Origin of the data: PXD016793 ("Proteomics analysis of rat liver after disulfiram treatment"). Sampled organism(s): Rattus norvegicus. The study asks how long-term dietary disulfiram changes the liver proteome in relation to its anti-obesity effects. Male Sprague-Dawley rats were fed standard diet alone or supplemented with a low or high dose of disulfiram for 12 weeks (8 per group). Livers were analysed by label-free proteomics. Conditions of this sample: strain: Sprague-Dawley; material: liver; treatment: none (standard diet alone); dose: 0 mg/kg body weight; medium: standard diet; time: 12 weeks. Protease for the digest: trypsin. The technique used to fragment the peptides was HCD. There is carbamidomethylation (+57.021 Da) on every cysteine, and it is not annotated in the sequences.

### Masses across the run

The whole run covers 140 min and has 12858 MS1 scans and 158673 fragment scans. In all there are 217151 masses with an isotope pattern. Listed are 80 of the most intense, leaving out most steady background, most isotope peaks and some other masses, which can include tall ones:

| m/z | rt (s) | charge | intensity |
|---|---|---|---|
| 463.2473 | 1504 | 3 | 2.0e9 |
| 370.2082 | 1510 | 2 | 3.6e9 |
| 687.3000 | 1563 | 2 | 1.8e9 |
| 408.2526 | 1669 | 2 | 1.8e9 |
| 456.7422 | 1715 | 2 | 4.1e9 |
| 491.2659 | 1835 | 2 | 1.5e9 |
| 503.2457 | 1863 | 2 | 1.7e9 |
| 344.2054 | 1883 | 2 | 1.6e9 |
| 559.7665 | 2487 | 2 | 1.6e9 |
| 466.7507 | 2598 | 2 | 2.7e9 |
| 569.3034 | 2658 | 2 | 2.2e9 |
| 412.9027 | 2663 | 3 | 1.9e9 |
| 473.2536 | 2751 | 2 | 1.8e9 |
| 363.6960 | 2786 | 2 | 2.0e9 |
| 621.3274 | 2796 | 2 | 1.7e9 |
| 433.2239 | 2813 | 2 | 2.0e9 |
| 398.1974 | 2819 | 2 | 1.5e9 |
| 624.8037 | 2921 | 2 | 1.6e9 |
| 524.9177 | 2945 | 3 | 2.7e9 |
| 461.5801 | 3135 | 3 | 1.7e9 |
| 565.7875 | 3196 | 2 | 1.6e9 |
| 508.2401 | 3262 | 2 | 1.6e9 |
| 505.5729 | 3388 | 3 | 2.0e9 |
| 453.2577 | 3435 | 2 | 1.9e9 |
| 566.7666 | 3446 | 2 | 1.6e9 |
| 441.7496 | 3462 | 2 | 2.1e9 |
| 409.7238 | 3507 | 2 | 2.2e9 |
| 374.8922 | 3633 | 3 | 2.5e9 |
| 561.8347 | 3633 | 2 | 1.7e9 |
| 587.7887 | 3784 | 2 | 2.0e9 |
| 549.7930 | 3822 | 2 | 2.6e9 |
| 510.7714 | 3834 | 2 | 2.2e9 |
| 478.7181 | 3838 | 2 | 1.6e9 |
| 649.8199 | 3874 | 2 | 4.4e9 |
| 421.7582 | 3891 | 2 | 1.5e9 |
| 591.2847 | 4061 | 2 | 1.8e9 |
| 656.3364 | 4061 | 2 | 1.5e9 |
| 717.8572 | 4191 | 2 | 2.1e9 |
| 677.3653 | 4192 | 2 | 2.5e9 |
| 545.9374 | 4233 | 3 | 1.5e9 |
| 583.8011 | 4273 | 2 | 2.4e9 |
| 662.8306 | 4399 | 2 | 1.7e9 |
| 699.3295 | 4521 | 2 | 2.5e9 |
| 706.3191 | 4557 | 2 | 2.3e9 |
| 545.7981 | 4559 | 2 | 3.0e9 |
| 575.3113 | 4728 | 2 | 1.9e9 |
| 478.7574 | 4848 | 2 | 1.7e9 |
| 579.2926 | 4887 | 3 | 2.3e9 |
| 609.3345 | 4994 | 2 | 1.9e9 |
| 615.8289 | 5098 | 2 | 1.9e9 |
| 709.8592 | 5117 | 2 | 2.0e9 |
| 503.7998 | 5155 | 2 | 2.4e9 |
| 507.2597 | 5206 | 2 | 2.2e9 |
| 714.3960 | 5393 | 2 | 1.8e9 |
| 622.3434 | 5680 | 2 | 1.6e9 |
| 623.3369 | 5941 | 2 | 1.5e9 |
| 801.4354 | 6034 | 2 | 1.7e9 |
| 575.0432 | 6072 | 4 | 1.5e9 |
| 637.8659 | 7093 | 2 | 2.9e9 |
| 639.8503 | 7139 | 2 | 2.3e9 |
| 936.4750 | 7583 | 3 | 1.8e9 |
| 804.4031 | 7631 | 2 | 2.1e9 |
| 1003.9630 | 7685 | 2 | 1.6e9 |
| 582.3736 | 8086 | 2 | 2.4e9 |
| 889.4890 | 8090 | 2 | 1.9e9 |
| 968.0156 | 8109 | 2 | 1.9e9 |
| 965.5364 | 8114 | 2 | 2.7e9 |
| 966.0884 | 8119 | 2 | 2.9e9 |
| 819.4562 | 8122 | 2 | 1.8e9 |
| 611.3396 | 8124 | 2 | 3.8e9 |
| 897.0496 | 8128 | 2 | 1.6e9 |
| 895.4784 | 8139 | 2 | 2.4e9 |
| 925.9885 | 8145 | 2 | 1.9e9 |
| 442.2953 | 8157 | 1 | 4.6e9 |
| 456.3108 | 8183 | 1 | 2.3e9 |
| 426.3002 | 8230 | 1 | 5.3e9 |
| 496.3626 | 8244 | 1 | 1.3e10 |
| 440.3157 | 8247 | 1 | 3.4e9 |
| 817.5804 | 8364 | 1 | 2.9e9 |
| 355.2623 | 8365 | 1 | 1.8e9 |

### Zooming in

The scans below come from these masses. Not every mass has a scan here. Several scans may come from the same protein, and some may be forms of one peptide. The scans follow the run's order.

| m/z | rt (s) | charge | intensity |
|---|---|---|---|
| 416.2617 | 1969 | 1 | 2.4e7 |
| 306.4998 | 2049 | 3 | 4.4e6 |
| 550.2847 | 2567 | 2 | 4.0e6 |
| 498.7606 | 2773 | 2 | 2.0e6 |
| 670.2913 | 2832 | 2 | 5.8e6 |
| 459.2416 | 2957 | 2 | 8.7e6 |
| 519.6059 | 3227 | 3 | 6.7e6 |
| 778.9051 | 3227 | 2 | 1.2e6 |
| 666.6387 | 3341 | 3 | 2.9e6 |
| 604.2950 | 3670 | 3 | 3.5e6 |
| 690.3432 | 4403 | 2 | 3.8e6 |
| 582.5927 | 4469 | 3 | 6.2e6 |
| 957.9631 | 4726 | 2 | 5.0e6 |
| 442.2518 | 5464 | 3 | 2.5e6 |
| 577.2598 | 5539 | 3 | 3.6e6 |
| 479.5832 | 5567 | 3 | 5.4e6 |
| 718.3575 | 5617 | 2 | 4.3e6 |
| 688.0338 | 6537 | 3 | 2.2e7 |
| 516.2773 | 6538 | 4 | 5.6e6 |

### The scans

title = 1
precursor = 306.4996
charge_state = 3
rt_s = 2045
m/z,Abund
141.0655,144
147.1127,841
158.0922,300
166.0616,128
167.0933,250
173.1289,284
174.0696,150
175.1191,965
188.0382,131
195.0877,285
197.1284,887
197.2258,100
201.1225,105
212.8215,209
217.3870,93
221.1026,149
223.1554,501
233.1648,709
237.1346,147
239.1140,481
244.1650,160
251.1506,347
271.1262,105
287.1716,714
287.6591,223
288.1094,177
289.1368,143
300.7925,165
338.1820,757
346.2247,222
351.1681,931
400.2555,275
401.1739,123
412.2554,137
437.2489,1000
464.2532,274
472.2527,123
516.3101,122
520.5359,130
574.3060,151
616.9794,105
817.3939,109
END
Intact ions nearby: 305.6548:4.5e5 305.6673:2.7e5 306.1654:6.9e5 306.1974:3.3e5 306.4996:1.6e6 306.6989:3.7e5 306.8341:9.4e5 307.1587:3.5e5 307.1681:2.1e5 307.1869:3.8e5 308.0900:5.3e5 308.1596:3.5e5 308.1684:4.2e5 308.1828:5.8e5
Possible sequences:
  ELTHVYR, probability 98%
Source protein: Oxysterol-binding protein (Osbp, D4A9D8)
Matched peaks: {"y1-NH3": 158.09, "y1": 175.12, "y4²⁺": 287.66, "y2": 338.18, "y3": 437.25, "y4": 574.31}

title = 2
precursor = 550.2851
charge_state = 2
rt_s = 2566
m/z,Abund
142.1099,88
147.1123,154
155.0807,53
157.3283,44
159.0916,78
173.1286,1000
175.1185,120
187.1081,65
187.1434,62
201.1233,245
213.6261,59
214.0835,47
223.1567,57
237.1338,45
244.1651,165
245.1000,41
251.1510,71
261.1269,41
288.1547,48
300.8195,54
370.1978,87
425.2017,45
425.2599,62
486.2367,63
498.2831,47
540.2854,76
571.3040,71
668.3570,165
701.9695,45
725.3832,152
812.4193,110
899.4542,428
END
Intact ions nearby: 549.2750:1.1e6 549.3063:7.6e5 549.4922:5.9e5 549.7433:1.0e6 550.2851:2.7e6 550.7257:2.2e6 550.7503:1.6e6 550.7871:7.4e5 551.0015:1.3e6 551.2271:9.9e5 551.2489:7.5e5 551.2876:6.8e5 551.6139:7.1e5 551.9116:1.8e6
Possible sequences:
  SLSSGPPTEPK, probability 99%
Source protein: PHD finger protein 11 (Phf11, Q5I0E2)
Matched peaks: {"y1": 147.11, "int GP": 155.08, "a2": 173.13, "b2": 201.12, "y2": 244.17, "b3": 288.15, "int PPTE": 425.20, "y5": 571.30, "y6": 668.36, "y7": 725.38, "y8": 812.42, "y9": 899.45}

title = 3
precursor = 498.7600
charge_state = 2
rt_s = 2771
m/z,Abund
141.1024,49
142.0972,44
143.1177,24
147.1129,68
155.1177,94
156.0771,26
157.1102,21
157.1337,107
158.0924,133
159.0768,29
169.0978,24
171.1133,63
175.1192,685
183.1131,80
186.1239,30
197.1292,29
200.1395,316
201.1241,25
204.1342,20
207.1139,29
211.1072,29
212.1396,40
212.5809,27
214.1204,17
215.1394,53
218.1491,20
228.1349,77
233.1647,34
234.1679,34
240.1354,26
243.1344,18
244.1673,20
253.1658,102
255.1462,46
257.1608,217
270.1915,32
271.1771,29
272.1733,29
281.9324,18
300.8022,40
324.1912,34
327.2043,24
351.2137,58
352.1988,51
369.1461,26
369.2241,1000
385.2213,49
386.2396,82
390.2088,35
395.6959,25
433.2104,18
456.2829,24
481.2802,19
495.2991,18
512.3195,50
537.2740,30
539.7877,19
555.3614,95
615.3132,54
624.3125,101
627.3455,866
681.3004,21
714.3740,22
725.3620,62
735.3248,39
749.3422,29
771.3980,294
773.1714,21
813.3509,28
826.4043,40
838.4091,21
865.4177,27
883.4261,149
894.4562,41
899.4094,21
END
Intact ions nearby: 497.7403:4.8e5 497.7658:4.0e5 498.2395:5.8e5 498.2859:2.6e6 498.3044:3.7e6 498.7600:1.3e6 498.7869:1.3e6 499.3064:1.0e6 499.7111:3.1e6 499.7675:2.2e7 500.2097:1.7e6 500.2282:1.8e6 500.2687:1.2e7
Possible sequences:
  IGTTSFSQR, probability 99%
Source protein: LIM domain 7 (Lmo7, A0ABK0LP56)
Matched peaks: {"a2": 143.12, "y1-H2O": 157.11, "y1-NH3": 158.09, "b2": 171.11, "y1": 175.12, "a3": 244.17, "y3": 390.21, "y8-H2O²⁺": 433.21, "y4": 537.27, "y5": 624.31, "y6": 725.36, "y7": 826.40, "y8-H2O": 865.42, "y8": 883.43}

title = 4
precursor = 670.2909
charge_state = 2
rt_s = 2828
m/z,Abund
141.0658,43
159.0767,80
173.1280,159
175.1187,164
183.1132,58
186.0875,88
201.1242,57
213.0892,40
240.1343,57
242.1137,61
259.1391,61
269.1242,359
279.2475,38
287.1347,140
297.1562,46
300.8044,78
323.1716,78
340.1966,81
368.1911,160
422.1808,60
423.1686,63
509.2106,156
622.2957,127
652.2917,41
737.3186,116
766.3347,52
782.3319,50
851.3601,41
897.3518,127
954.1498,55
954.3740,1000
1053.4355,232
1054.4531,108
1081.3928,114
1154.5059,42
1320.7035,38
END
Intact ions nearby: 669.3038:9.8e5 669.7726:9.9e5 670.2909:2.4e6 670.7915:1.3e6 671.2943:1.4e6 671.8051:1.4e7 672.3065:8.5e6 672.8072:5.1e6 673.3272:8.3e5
Possible sequences:
  GGATVGCDLSSCR, probability 99%
Source protein: PHD finger protein 11 (Phf11, Q5I0E2)
Matched peaks: {"int TV-CO": 173.13, "y1": 175.12, "int TV-H2O": 183.11, "b3": 186.09, "int TV": 201.12, "a4": 259.14, "b4-H2O": 269.12, "b4": 287.13, "b5-H2O": 368.19, "y3": 422.18, "y4": 509.21, "y5": 622.30, "y6": 737.32, "y7": 897.35, "y8": 954.37, "y9": 1053.44}

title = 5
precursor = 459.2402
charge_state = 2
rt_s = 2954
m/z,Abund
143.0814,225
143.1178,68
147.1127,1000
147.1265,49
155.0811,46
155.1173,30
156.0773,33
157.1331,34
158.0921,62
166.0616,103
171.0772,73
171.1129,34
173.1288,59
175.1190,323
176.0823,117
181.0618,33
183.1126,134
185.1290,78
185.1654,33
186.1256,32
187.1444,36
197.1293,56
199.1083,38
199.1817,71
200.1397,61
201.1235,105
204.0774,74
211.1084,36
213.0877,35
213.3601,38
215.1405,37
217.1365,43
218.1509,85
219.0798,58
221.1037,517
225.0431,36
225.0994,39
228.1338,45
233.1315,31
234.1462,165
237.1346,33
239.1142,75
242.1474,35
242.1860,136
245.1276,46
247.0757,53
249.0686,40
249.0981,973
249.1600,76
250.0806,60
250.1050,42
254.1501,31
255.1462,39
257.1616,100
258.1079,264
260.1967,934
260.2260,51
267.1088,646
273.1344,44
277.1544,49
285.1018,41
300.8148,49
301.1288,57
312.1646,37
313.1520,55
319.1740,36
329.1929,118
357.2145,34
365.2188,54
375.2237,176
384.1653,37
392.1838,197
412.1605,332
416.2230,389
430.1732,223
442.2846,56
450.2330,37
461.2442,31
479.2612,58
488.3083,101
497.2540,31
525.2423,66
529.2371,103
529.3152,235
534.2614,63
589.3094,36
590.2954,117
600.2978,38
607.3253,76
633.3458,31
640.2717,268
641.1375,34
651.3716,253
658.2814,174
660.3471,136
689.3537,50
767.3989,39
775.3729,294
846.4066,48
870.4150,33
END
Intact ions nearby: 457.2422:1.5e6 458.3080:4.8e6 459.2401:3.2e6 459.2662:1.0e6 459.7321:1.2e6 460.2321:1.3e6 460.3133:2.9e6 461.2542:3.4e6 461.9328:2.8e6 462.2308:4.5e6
Possible sequences:
  EHYIDLK, probability 99%
Source protein: Nucleoside diphosphate kinase A (Nme1, Q05982)
Matched peaks: {"y1": 147.11, "a2": 239.11, "y2-H2O": 242.19, "b2-H2O": 249.10, "int YI-CO": 249.16, "y2": 260.20, "b2": 267.11, "int HY-CO": 273.13, "int YI": 277.15, "int HY": 301.13, "y3-H2O": 357.21, "y3": 375.22, "int YID": 392.18, "b3-H2O": 412.16, "b3": 430.17, "precursor-H2O²⁺": 450.23, "y4": 488.31, "b4-H2O": 525.24, "int HYID": 529.24, "b5-H2O": 640.27, "y5": 651.37, "b5": 658.28}

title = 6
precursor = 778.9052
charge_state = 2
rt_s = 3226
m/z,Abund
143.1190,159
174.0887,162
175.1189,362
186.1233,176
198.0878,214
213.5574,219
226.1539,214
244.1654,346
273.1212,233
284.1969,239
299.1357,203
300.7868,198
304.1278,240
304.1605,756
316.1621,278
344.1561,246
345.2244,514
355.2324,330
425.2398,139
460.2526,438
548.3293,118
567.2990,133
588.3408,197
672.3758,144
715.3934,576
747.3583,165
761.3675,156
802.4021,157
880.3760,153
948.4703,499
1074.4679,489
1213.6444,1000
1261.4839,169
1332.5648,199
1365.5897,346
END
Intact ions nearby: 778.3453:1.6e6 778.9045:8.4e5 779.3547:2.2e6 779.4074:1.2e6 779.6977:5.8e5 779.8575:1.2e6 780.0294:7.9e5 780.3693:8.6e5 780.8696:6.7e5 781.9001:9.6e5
Possible sequences:
  GSAGAPSVENVKN[+0.9840]GIR, probability 90%
Source protein: Protein phosphatase 1A (Ppm1a, P20650)
Matched peaks: {"y1": 175.12, "b3-H2O": 198.09, "b4": 273.12, "a5": 316.16, "b5": 344.16, "y3": 345.22, "y4": 460.25, "y5": 588.34, "y11": 1213.64}

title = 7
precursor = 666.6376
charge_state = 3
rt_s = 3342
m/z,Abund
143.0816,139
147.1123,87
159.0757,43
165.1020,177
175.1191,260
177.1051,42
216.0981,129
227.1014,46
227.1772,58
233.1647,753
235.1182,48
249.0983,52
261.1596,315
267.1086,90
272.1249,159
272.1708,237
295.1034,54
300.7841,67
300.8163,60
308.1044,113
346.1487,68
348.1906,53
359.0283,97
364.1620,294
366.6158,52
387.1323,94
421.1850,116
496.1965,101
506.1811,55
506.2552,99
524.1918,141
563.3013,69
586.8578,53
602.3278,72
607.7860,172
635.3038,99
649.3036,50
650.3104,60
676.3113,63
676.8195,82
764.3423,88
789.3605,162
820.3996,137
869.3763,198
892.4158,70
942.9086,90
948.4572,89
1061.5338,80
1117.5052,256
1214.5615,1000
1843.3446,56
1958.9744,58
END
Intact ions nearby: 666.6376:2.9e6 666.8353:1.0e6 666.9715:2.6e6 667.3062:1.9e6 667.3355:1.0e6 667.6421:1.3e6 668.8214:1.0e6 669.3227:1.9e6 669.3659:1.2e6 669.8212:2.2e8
Possible sequences:
  IFCPEHPPQQEETTER, probability 99%
Source protein: PHD finger protein 11 (Phf11, Q5I0E2)
Matched peaks: {"y1": 175.12, "int PE": 227.10, "a2": 233.16, "int HP": 235.12, "int EH-H2O": 249.10, "b2": 261.16, "int EH": 267.11, "int FC": 308.10, "int PEH-H2O": 346.15, "int PEH": 364.16, "int CPE": 387.13, "b3": 421.19, "y4": 506.26, "int CPEH": 524.19, "y10²⁺": 607.79, "y5": 635.30, "y11²⁺": 676.31, "y6": 764.34, "y13²⁺": 789.36, "y14²⁺": 869.38, "y15²⁺": 942.91, "y9": 1117.51, "y10": 1214.56}

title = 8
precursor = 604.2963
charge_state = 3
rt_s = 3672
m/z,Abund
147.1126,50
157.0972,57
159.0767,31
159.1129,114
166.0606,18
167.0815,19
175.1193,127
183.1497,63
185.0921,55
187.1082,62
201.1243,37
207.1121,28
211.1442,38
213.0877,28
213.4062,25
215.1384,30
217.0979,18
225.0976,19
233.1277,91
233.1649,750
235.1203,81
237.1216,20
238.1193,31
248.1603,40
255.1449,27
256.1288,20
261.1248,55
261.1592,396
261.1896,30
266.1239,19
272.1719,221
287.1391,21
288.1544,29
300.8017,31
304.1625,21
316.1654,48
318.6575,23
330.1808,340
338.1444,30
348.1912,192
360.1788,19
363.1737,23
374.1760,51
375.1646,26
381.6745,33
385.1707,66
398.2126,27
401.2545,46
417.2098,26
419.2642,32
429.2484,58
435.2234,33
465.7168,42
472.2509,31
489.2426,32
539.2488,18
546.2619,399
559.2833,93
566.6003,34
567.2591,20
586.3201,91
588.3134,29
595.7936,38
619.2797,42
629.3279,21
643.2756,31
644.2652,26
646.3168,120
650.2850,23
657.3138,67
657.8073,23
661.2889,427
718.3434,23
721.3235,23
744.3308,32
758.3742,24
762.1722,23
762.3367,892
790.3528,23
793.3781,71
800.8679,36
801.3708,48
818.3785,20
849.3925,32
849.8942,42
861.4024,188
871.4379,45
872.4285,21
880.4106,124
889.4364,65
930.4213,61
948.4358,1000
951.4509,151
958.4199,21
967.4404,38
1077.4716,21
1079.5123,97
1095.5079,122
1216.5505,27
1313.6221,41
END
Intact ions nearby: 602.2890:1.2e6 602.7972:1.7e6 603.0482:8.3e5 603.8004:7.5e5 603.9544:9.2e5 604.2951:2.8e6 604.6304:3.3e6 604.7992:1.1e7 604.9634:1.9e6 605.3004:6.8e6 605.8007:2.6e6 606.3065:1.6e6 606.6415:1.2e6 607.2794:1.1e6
Possible sequences:
  LPSAEPHQASFSSAEPR, probability 99%
Source protein: LIM domain 7 (Lmo7, A0ABK0LP56)
Matched peaks: {"y1": 175.12, "a2": 183.15, "b2": 211.14, "y2-NH3": 255.14, "y2": 272.17, "y4": 472.25, "y5": 559.28, "y16³⁺": 566.60, "y6": 646.32, "y12²⁺": 657.31, "y7": 793.38, "y15²⁺": 800.87, "y15²⁺ isotope": 801.37, "y16²⁺": 849.39, "y16²⁺ isotope": 849.89, "y8": 880.41, "y9": 951.45, "y10": 1079.51, "y12": 1313.62}

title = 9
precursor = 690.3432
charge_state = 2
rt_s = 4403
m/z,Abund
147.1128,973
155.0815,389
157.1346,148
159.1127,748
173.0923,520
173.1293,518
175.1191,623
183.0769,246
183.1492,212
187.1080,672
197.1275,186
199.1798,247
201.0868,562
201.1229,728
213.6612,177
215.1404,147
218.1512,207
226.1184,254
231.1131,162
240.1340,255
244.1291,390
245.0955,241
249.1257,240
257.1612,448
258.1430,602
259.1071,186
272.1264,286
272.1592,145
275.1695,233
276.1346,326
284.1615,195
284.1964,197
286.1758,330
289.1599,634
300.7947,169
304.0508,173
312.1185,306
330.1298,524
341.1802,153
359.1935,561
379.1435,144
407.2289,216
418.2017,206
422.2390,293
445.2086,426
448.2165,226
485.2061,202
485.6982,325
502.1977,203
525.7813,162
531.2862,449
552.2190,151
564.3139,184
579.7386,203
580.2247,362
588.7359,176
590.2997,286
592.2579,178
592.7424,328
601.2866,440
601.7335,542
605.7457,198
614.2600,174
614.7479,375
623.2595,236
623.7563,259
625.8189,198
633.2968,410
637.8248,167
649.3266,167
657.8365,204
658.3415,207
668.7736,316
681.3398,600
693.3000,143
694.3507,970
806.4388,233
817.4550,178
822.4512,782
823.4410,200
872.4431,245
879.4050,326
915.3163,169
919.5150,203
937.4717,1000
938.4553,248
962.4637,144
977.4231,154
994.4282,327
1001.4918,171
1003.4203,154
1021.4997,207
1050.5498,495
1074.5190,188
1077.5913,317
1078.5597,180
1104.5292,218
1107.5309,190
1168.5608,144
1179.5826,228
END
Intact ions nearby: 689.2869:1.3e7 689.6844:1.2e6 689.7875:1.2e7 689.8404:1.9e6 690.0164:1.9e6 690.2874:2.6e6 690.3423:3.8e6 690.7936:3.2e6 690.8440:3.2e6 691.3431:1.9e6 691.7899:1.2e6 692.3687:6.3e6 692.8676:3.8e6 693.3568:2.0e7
Possible sequences:
  EAELDKYLENR, probability 99%
Source protein: Protein phosphatase 1A (Ppm1a, P20650)
Matched peaks: {"a2": 173.09, "y1": 175.12, "b2-H2O": 183.08, "b2": 201.09, "y2": 289.16, "b3-H2O": 312.12, "b3": 330.13, "y3": 418.20, "y8²⁺": 525.78, "y4": 531.29, "y9²⁺": 590.30, "y10²⁺": 625.82, "precursor-H2O²⁺": 681.34, "y5": 694.35, "y6": 822.45, "y7": 937.47, "y8": 1050.55, "y9": 1179.58}

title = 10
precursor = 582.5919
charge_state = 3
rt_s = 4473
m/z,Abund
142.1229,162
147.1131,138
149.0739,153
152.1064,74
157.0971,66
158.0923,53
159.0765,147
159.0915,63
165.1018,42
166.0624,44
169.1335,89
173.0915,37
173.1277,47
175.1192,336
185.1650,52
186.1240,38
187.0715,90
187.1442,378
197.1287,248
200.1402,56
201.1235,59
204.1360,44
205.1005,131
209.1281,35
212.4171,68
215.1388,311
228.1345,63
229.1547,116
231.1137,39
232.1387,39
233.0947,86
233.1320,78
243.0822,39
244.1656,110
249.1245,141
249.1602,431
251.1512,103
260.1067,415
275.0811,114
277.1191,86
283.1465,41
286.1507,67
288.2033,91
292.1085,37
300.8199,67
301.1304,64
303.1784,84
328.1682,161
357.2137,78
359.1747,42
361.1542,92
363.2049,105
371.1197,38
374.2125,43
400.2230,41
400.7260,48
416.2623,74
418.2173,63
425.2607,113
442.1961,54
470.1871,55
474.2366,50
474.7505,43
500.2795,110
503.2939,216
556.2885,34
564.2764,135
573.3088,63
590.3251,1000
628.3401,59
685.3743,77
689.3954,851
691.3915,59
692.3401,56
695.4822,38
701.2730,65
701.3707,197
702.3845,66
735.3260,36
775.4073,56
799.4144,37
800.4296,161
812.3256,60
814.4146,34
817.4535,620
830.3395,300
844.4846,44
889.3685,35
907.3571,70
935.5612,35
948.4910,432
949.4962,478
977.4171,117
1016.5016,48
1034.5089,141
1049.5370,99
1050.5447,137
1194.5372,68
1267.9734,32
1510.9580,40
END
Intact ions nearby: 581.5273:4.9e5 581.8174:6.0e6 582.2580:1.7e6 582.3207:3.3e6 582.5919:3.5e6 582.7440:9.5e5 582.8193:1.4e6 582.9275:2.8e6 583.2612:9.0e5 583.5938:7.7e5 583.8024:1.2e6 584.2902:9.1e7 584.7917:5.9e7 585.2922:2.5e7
Possible sequences:
  FEYHDSQFQEM[+15.9949]LR, probability 90%
Source protein: Cytochrome P450 2J3 (Cyp2j3, P51590)
Matched peaks: {"y1-NH3": 158.09, "y1": 175.12, "a2": 249.12, "b2": 277.12, "y2": 288.20, "y3-NH3": 418.22, "y4-CH4SO": 500.28, "y4": 564.28, "y5-CH4SO": 628.34, "y5": 692.34, "y11²⁺": 735.33, "y6-CH4SO": 775.41, "b7": 907.36}
Apparently also in the isolation window: LTMQVSSLQR (2+, m/z 581.82): b2 215.14, y2 303.18, y3 416.26, b4 474.24, y4 503.29, b5 573.31, y5 590.33, y6 689.40, y7 817.45, y8 948.49, y9 1049.54

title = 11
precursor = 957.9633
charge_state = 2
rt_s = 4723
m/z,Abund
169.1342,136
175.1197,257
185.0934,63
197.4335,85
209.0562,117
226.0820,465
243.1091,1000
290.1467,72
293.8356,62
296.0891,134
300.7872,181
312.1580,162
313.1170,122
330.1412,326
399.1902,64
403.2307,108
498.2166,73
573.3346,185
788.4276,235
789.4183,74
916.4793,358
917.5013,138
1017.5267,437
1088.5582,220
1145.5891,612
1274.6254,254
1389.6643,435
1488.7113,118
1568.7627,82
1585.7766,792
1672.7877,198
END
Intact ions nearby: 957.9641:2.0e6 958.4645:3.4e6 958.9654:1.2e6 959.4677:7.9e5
Possible sequences:
  NQSPVDEGATGASQGLLDR, probability 99%
Source protein: Syndecan-1 (Sdc1, P26260)
Matched peaks: {"y1": 175.12, "int SP": 185.09, "b2-NH3": 226.08, "b2": 243.11, "y2": 290.15, "b3-NH3": 313.12, "b3": 330.14, "y3": 403.23, "int PVDEG": 498.22, "y5": 573.33, "y7": 788.43, "y9": 916.48, "y10": 1017.53, "y11": 1088.56, "y12": 1145.59, "y13": 1274.63, "y14": 1389.66, "y15": 1488.71, "y16-NH3": 1568.76, "y16": 1585.78, "y17": 1672.79}

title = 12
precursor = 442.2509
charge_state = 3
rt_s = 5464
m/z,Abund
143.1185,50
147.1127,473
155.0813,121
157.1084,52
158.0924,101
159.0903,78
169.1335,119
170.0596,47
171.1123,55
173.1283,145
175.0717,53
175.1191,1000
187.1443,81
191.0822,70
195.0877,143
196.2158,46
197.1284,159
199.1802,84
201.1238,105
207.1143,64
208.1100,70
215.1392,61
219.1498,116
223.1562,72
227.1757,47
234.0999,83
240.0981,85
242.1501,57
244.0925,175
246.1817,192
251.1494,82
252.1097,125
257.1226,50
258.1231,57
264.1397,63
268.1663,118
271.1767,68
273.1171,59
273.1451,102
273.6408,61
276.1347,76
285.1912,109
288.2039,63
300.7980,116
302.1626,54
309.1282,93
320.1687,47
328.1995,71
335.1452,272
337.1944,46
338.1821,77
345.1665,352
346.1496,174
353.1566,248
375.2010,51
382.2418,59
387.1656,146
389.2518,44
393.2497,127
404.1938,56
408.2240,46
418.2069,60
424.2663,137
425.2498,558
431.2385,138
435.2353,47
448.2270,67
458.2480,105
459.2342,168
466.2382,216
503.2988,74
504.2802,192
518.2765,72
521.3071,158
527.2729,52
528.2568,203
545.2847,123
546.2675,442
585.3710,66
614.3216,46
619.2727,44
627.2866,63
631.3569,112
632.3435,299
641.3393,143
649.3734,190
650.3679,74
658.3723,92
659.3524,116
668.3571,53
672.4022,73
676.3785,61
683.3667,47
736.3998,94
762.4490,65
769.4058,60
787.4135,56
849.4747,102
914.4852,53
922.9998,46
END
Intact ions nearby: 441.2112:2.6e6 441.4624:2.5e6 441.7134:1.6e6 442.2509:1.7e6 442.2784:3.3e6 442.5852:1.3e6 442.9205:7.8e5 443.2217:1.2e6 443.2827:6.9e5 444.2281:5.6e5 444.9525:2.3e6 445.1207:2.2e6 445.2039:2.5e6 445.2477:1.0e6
Possible sequences:
  QPHLSLQQFVK, probability 99%
Source protein: Cytochrome P450 2J3 (Cyp2j3, P51590)
Matched peaks: {"y1": 147.11, "y3²⁺": 197.13, "b2-H2O": 208.11, "y2": 246.18, "b5-H2O²⁺": 273.15, "b5-NH3²⁺": 273.64, "int HLS": 338.18, "b3-H2O": 345.17, "b3-NH3": 346.15, "int QFV": 375.20, "y3": 393.25, "int QQF": 404.19, "y7²⁺": 425.25, "int PHLS": 435.24, "b4-H2O": 458.25, "b4-NH3": 459.23, "y4-H2O": 503.30, "y4-NH3": 504.28, "y4": 521.31, "b5-H2O": 545.28, "b5-NH3": 546.27, "y5-NH3": 632.34, "y5": 649.37, "b6-H2O": 658.37, "b6-NH3": 659.35, "b6": 676.38, "y6": 762.45, "b7-NH3": 787.41, "y7": 849.47, "b8-H2O": 914.49}

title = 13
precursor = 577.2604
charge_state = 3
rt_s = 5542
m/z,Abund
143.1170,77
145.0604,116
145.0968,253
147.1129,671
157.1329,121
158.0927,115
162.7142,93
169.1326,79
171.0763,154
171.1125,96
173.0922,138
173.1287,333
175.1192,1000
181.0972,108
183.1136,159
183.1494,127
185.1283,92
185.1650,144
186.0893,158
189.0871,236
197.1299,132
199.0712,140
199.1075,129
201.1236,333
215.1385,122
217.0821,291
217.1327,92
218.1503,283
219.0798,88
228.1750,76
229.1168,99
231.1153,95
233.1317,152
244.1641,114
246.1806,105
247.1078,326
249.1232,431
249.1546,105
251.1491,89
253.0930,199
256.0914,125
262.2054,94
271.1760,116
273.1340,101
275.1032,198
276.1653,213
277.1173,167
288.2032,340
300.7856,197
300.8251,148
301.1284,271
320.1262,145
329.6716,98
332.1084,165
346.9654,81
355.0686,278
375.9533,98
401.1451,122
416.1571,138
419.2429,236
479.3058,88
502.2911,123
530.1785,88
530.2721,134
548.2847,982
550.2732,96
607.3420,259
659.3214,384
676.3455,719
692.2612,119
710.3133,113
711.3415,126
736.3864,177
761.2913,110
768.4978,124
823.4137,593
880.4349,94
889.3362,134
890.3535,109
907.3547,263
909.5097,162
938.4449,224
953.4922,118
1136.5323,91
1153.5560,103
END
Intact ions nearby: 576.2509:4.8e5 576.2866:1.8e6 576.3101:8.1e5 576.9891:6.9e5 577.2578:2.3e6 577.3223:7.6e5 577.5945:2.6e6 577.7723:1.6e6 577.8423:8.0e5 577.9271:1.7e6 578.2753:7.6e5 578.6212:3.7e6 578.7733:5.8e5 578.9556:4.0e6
Against scan 10, the neutral mass is about 15.99 Da lighter. The peaks in common include that scan's b2, b7, y1 and y2. Shifted by that mass: that scan's y4 to 548.28, y5 to 676.35.
Possible sequences:
  FEYHDSQFQEMLR, probability 99%
Source protein: Cytochrome P450 2J3 (Cyp2j3, P51590)
Matched peaks: {"y1-NH3": 158.09, "y1": 175.12, "a2": 249.12, "y2-NH3": 271.18, "b2": 277.12, "y2": 288.20, "y5-H2O²⁺": 329.67, "int YHD": 416.16, "y3": 419.24, "y4-H2O": 530.27, "y4": 548.28, "y5-NH3": 659.32, "y5": 676.35, "b5": 692.26, "b6-H2O": 761.29, "y6": 823.41, "b7-H2O": 889.34, "b7": 907.35}

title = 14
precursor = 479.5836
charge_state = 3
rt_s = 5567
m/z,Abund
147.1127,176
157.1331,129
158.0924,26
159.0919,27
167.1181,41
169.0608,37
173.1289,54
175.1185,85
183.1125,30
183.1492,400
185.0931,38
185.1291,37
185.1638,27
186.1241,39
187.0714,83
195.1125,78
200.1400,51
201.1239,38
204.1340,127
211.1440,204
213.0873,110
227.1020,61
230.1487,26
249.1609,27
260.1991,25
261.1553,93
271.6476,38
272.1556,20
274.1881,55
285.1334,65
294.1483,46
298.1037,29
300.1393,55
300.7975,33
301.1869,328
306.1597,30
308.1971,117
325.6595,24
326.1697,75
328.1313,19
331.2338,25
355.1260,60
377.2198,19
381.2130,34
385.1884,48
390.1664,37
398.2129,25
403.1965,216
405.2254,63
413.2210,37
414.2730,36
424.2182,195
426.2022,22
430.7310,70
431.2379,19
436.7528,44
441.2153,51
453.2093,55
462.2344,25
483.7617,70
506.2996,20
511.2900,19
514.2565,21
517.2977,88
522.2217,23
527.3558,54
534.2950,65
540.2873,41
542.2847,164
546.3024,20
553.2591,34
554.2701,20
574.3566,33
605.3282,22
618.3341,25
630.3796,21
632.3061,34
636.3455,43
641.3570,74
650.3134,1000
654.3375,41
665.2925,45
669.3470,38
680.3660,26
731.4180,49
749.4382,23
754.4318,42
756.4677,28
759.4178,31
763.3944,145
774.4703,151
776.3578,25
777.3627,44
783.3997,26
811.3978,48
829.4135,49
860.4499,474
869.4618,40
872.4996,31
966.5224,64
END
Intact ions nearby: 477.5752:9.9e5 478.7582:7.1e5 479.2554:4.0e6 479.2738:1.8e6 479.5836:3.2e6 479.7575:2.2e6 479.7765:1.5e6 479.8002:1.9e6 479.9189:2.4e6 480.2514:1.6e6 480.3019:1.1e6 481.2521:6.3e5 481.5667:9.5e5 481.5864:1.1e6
Possible sequences:
  QGEGVPDLVHVMR, probability 90%
Source protein: Protein phosphatase 1A (Ppm1a, P20650)
Matched peaks: {"a2": 158.09, "b2-NH3": 169.06, "y1": 175.12, "y4²⁺": 271.65, "b3-NH3": 298.10, "y2": 306.16, "b4-NH3": 355.13, "y3": 405.23, "b5-H2O": 453.21, "y8²⁺": 483.76, "y4": 542.28, "y5": 641.36, "b7-H2O": 665.29, "y6": 754.43, "y7": 869.46, "y8": 966.52}

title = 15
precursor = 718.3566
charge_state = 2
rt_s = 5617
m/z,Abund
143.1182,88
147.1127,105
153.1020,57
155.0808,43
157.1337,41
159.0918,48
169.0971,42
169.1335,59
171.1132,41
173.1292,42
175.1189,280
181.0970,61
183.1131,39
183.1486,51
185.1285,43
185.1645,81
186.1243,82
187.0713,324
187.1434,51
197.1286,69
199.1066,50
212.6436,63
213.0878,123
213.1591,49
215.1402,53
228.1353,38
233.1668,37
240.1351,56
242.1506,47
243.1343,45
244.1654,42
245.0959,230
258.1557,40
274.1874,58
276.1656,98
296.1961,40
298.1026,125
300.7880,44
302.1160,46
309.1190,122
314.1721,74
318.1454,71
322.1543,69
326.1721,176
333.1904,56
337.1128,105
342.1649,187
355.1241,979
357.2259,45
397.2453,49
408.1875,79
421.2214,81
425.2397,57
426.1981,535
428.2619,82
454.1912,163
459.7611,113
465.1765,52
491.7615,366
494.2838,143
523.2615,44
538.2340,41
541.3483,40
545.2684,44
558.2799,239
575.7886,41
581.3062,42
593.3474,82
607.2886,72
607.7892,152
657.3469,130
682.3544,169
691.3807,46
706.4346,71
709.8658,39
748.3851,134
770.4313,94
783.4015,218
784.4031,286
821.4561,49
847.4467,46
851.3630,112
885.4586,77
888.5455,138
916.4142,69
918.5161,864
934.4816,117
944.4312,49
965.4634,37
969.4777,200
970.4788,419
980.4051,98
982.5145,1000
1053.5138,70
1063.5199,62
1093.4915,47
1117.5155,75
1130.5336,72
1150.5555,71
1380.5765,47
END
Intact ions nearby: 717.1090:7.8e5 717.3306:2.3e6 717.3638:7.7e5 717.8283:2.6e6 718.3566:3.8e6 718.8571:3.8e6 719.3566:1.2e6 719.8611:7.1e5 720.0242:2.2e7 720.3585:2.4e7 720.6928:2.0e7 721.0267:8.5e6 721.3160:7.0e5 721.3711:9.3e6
Possible sequences:
  [-17.0265]-QGEGVPDLVHVM[+15.9949]R, probability 99%
Source protein: Protein phosphatase 1A (Ppm1a, P20650)
Matched peaks: {"y1": 175.12, "y2-CH4SO": 258.16, "b3": 298.10, "y2": 322.15, "int PDL": 326.17, "b4-H2O": 337.11, "b4": 355.12, "y3-CH4SO": 357.23, "y3": 421.22, "int VPDL": 425.24, "a5": 426.20, "b5": 454.19, "y8-CH4SO²⁺": 459.76, "y8²⁺": 491.76, "y4-CH4SO": 494.28, "y4": 558.28, "y5-CH4SO": 593.35, "y5": 657.35, "y6-CH4SO": 706.43, "y6": 770.43, "y7-CH4SO": 821.46, "y7": 885.46, "y8-CH4SO": 918.52, "y8": 982.51}
Apparently also in the isolation window: YGPM[+15.9949]WTTTFGTR (2+, m/z 717.33): y2 276.17, b3 318.15, b4 465.18, y5 581.31, y6 682.35, y7 783.40, y8 969.48

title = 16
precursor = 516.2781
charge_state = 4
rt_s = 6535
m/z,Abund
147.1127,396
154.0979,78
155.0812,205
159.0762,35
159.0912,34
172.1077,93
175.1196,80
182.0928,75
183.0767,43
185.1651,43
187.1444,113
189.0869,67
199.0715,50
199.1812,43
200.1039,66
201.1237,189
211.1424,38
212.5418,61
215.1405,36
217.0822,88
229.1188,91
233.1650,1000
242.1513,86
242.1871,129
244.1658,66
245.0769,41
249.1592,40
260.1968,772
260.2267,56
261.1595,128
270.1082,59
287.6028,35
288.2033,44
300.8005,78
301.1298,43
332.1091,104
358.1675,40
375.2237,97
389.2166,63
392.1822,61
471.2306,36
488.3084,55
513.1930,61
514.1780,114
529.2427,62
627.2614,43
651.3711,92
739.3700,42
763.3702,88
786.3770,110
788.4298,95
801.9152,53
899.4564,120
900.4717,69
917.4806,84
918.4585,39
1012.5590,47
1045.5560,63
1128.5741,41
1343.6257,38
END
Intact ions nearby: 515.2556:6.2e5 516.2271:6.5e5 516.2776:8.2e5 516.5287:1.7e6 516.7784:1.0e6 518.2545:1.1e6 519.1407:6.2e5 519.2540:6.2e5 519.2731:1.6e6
Against scan 5, this peptide measures about 1144.62 Da heavier. The peaks in common include that scan's y1, y2, y3, y4 and y5.
Possible sequences:
  FIQASEDLLKEHYIDLK, probability 99%
Source protein: Nucleoside diphosphate kinase A (Nme1, Q05982)
Matched peaks: {"y1": 147.11, "int AS": 159.08, "int QA-CO": 172.11, "int SE-CO": 189.09, "int SE-H2O": 199.07, "int QA": 200.10, "int DL-CO": 201.12, "int SE": 217.08, "int DL": 229.12, "a2": 233.17, "int IQ": 242.15, "y2-H2O": 242.19, "int ED": 245.08, "y2": 260.20, "b2": 261.16, "int HY": 301.13, "int SED": 332.11, "y3": 375.22, "b3": 389.22, "int YID": 392.18, "y4": 488.31, "int HYID": 529.24, "y5": 651.37, "y6": 788.43, "y13²⁺": 801.92, "y7-H2O": 899.46, "y7": 917.48}

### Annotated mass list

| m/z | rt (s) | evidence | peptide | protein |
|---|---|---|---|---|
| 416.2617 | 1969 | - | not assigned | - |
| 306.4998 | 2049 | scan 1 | ELTHVYR | Osbp |
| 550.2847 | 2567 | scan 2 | SLSSGPPTEPK | Phf11 |
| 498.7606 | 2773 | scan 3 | IGTTSFSQR | Lmo7 |
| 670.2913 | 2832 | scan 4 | GGATVGCDLSSCR | Phf11 |
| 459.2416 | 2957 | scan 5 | EHYIDLK | Nme1 |
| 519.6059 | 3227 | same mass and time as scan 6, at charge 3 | GSAGAPSVENVKN[+0.9840]GIR | Ppm1a |
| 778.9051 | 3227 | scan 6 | GSAGAPSVENVKN[+0.9840]GIR | Ppm1a |
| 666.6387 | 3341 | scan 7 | IFCPEHPPQQEETTER | Phf11 |
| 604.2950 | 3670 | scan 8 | LPSAEPHQASFSSAEPR | Lmo7 |
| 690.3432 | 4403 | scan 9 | EAELDKYLENR | Ppm1a |
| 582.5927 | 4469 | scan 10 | FEYHDSQFQEM[+15.9949]LR | Cyp2j3 |
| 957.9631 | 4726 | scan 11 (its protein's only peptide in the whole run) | NQSPVDEGATGASQGLLDR | Sdc1 (rests on one peptide) |
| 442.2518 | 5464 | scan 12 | QPHLSLQQFVK | Cyp2j3 |
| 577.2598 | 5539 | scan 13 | FEYHDSQFQEMLR | Cyp2j3 |
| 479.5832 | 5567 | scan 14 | QGEGVPDLVHVMR | Ppm1a |
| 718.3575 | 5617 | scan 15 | [-17.0265]-QGEGVPDLVHVM[+15.9949]R | Ppm1a |
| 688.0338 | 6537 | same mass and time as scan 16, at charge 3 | FIQASEDLLKEHYIDLK | Nme1 |
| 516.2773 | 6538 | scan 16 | FIQASEDLLKEHYIDLK | Nme1 |

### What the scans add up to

- Scans 2, 4 and 7: 3 peptides of PHD finger protein 11 (Phf11, Q5I0E2). These scans cover residues 99-111, 137-152 and 166-176 of its 336 residues.
- Scans 3 and 8: 2 peptides of LIM domain 7 (Lmo7, A0ABK0LP56). These scans cover residues 852-868 and 1497-1505 of its 1729 residues.
- Scans 5 and 16: 2 peptides of Nucleoside diphosphate kinase A (Nme1, Q05982). These scans cover residues 40-56 of its 152 residues.
- Scans 6, 9, 14 and 15: 3 peptides of Protein phosphatase 1A (Ppm1a, P20650). These scans cover residues 87-102, 305-315 and 323-335 of its 382 residues.
- Scans 10, 12 and 13: 2 peptides of Cytochrome P450 2J3 (Cyp2j3, P51590). These scans cover residues 63-73 and 201-213 of its 502 residues.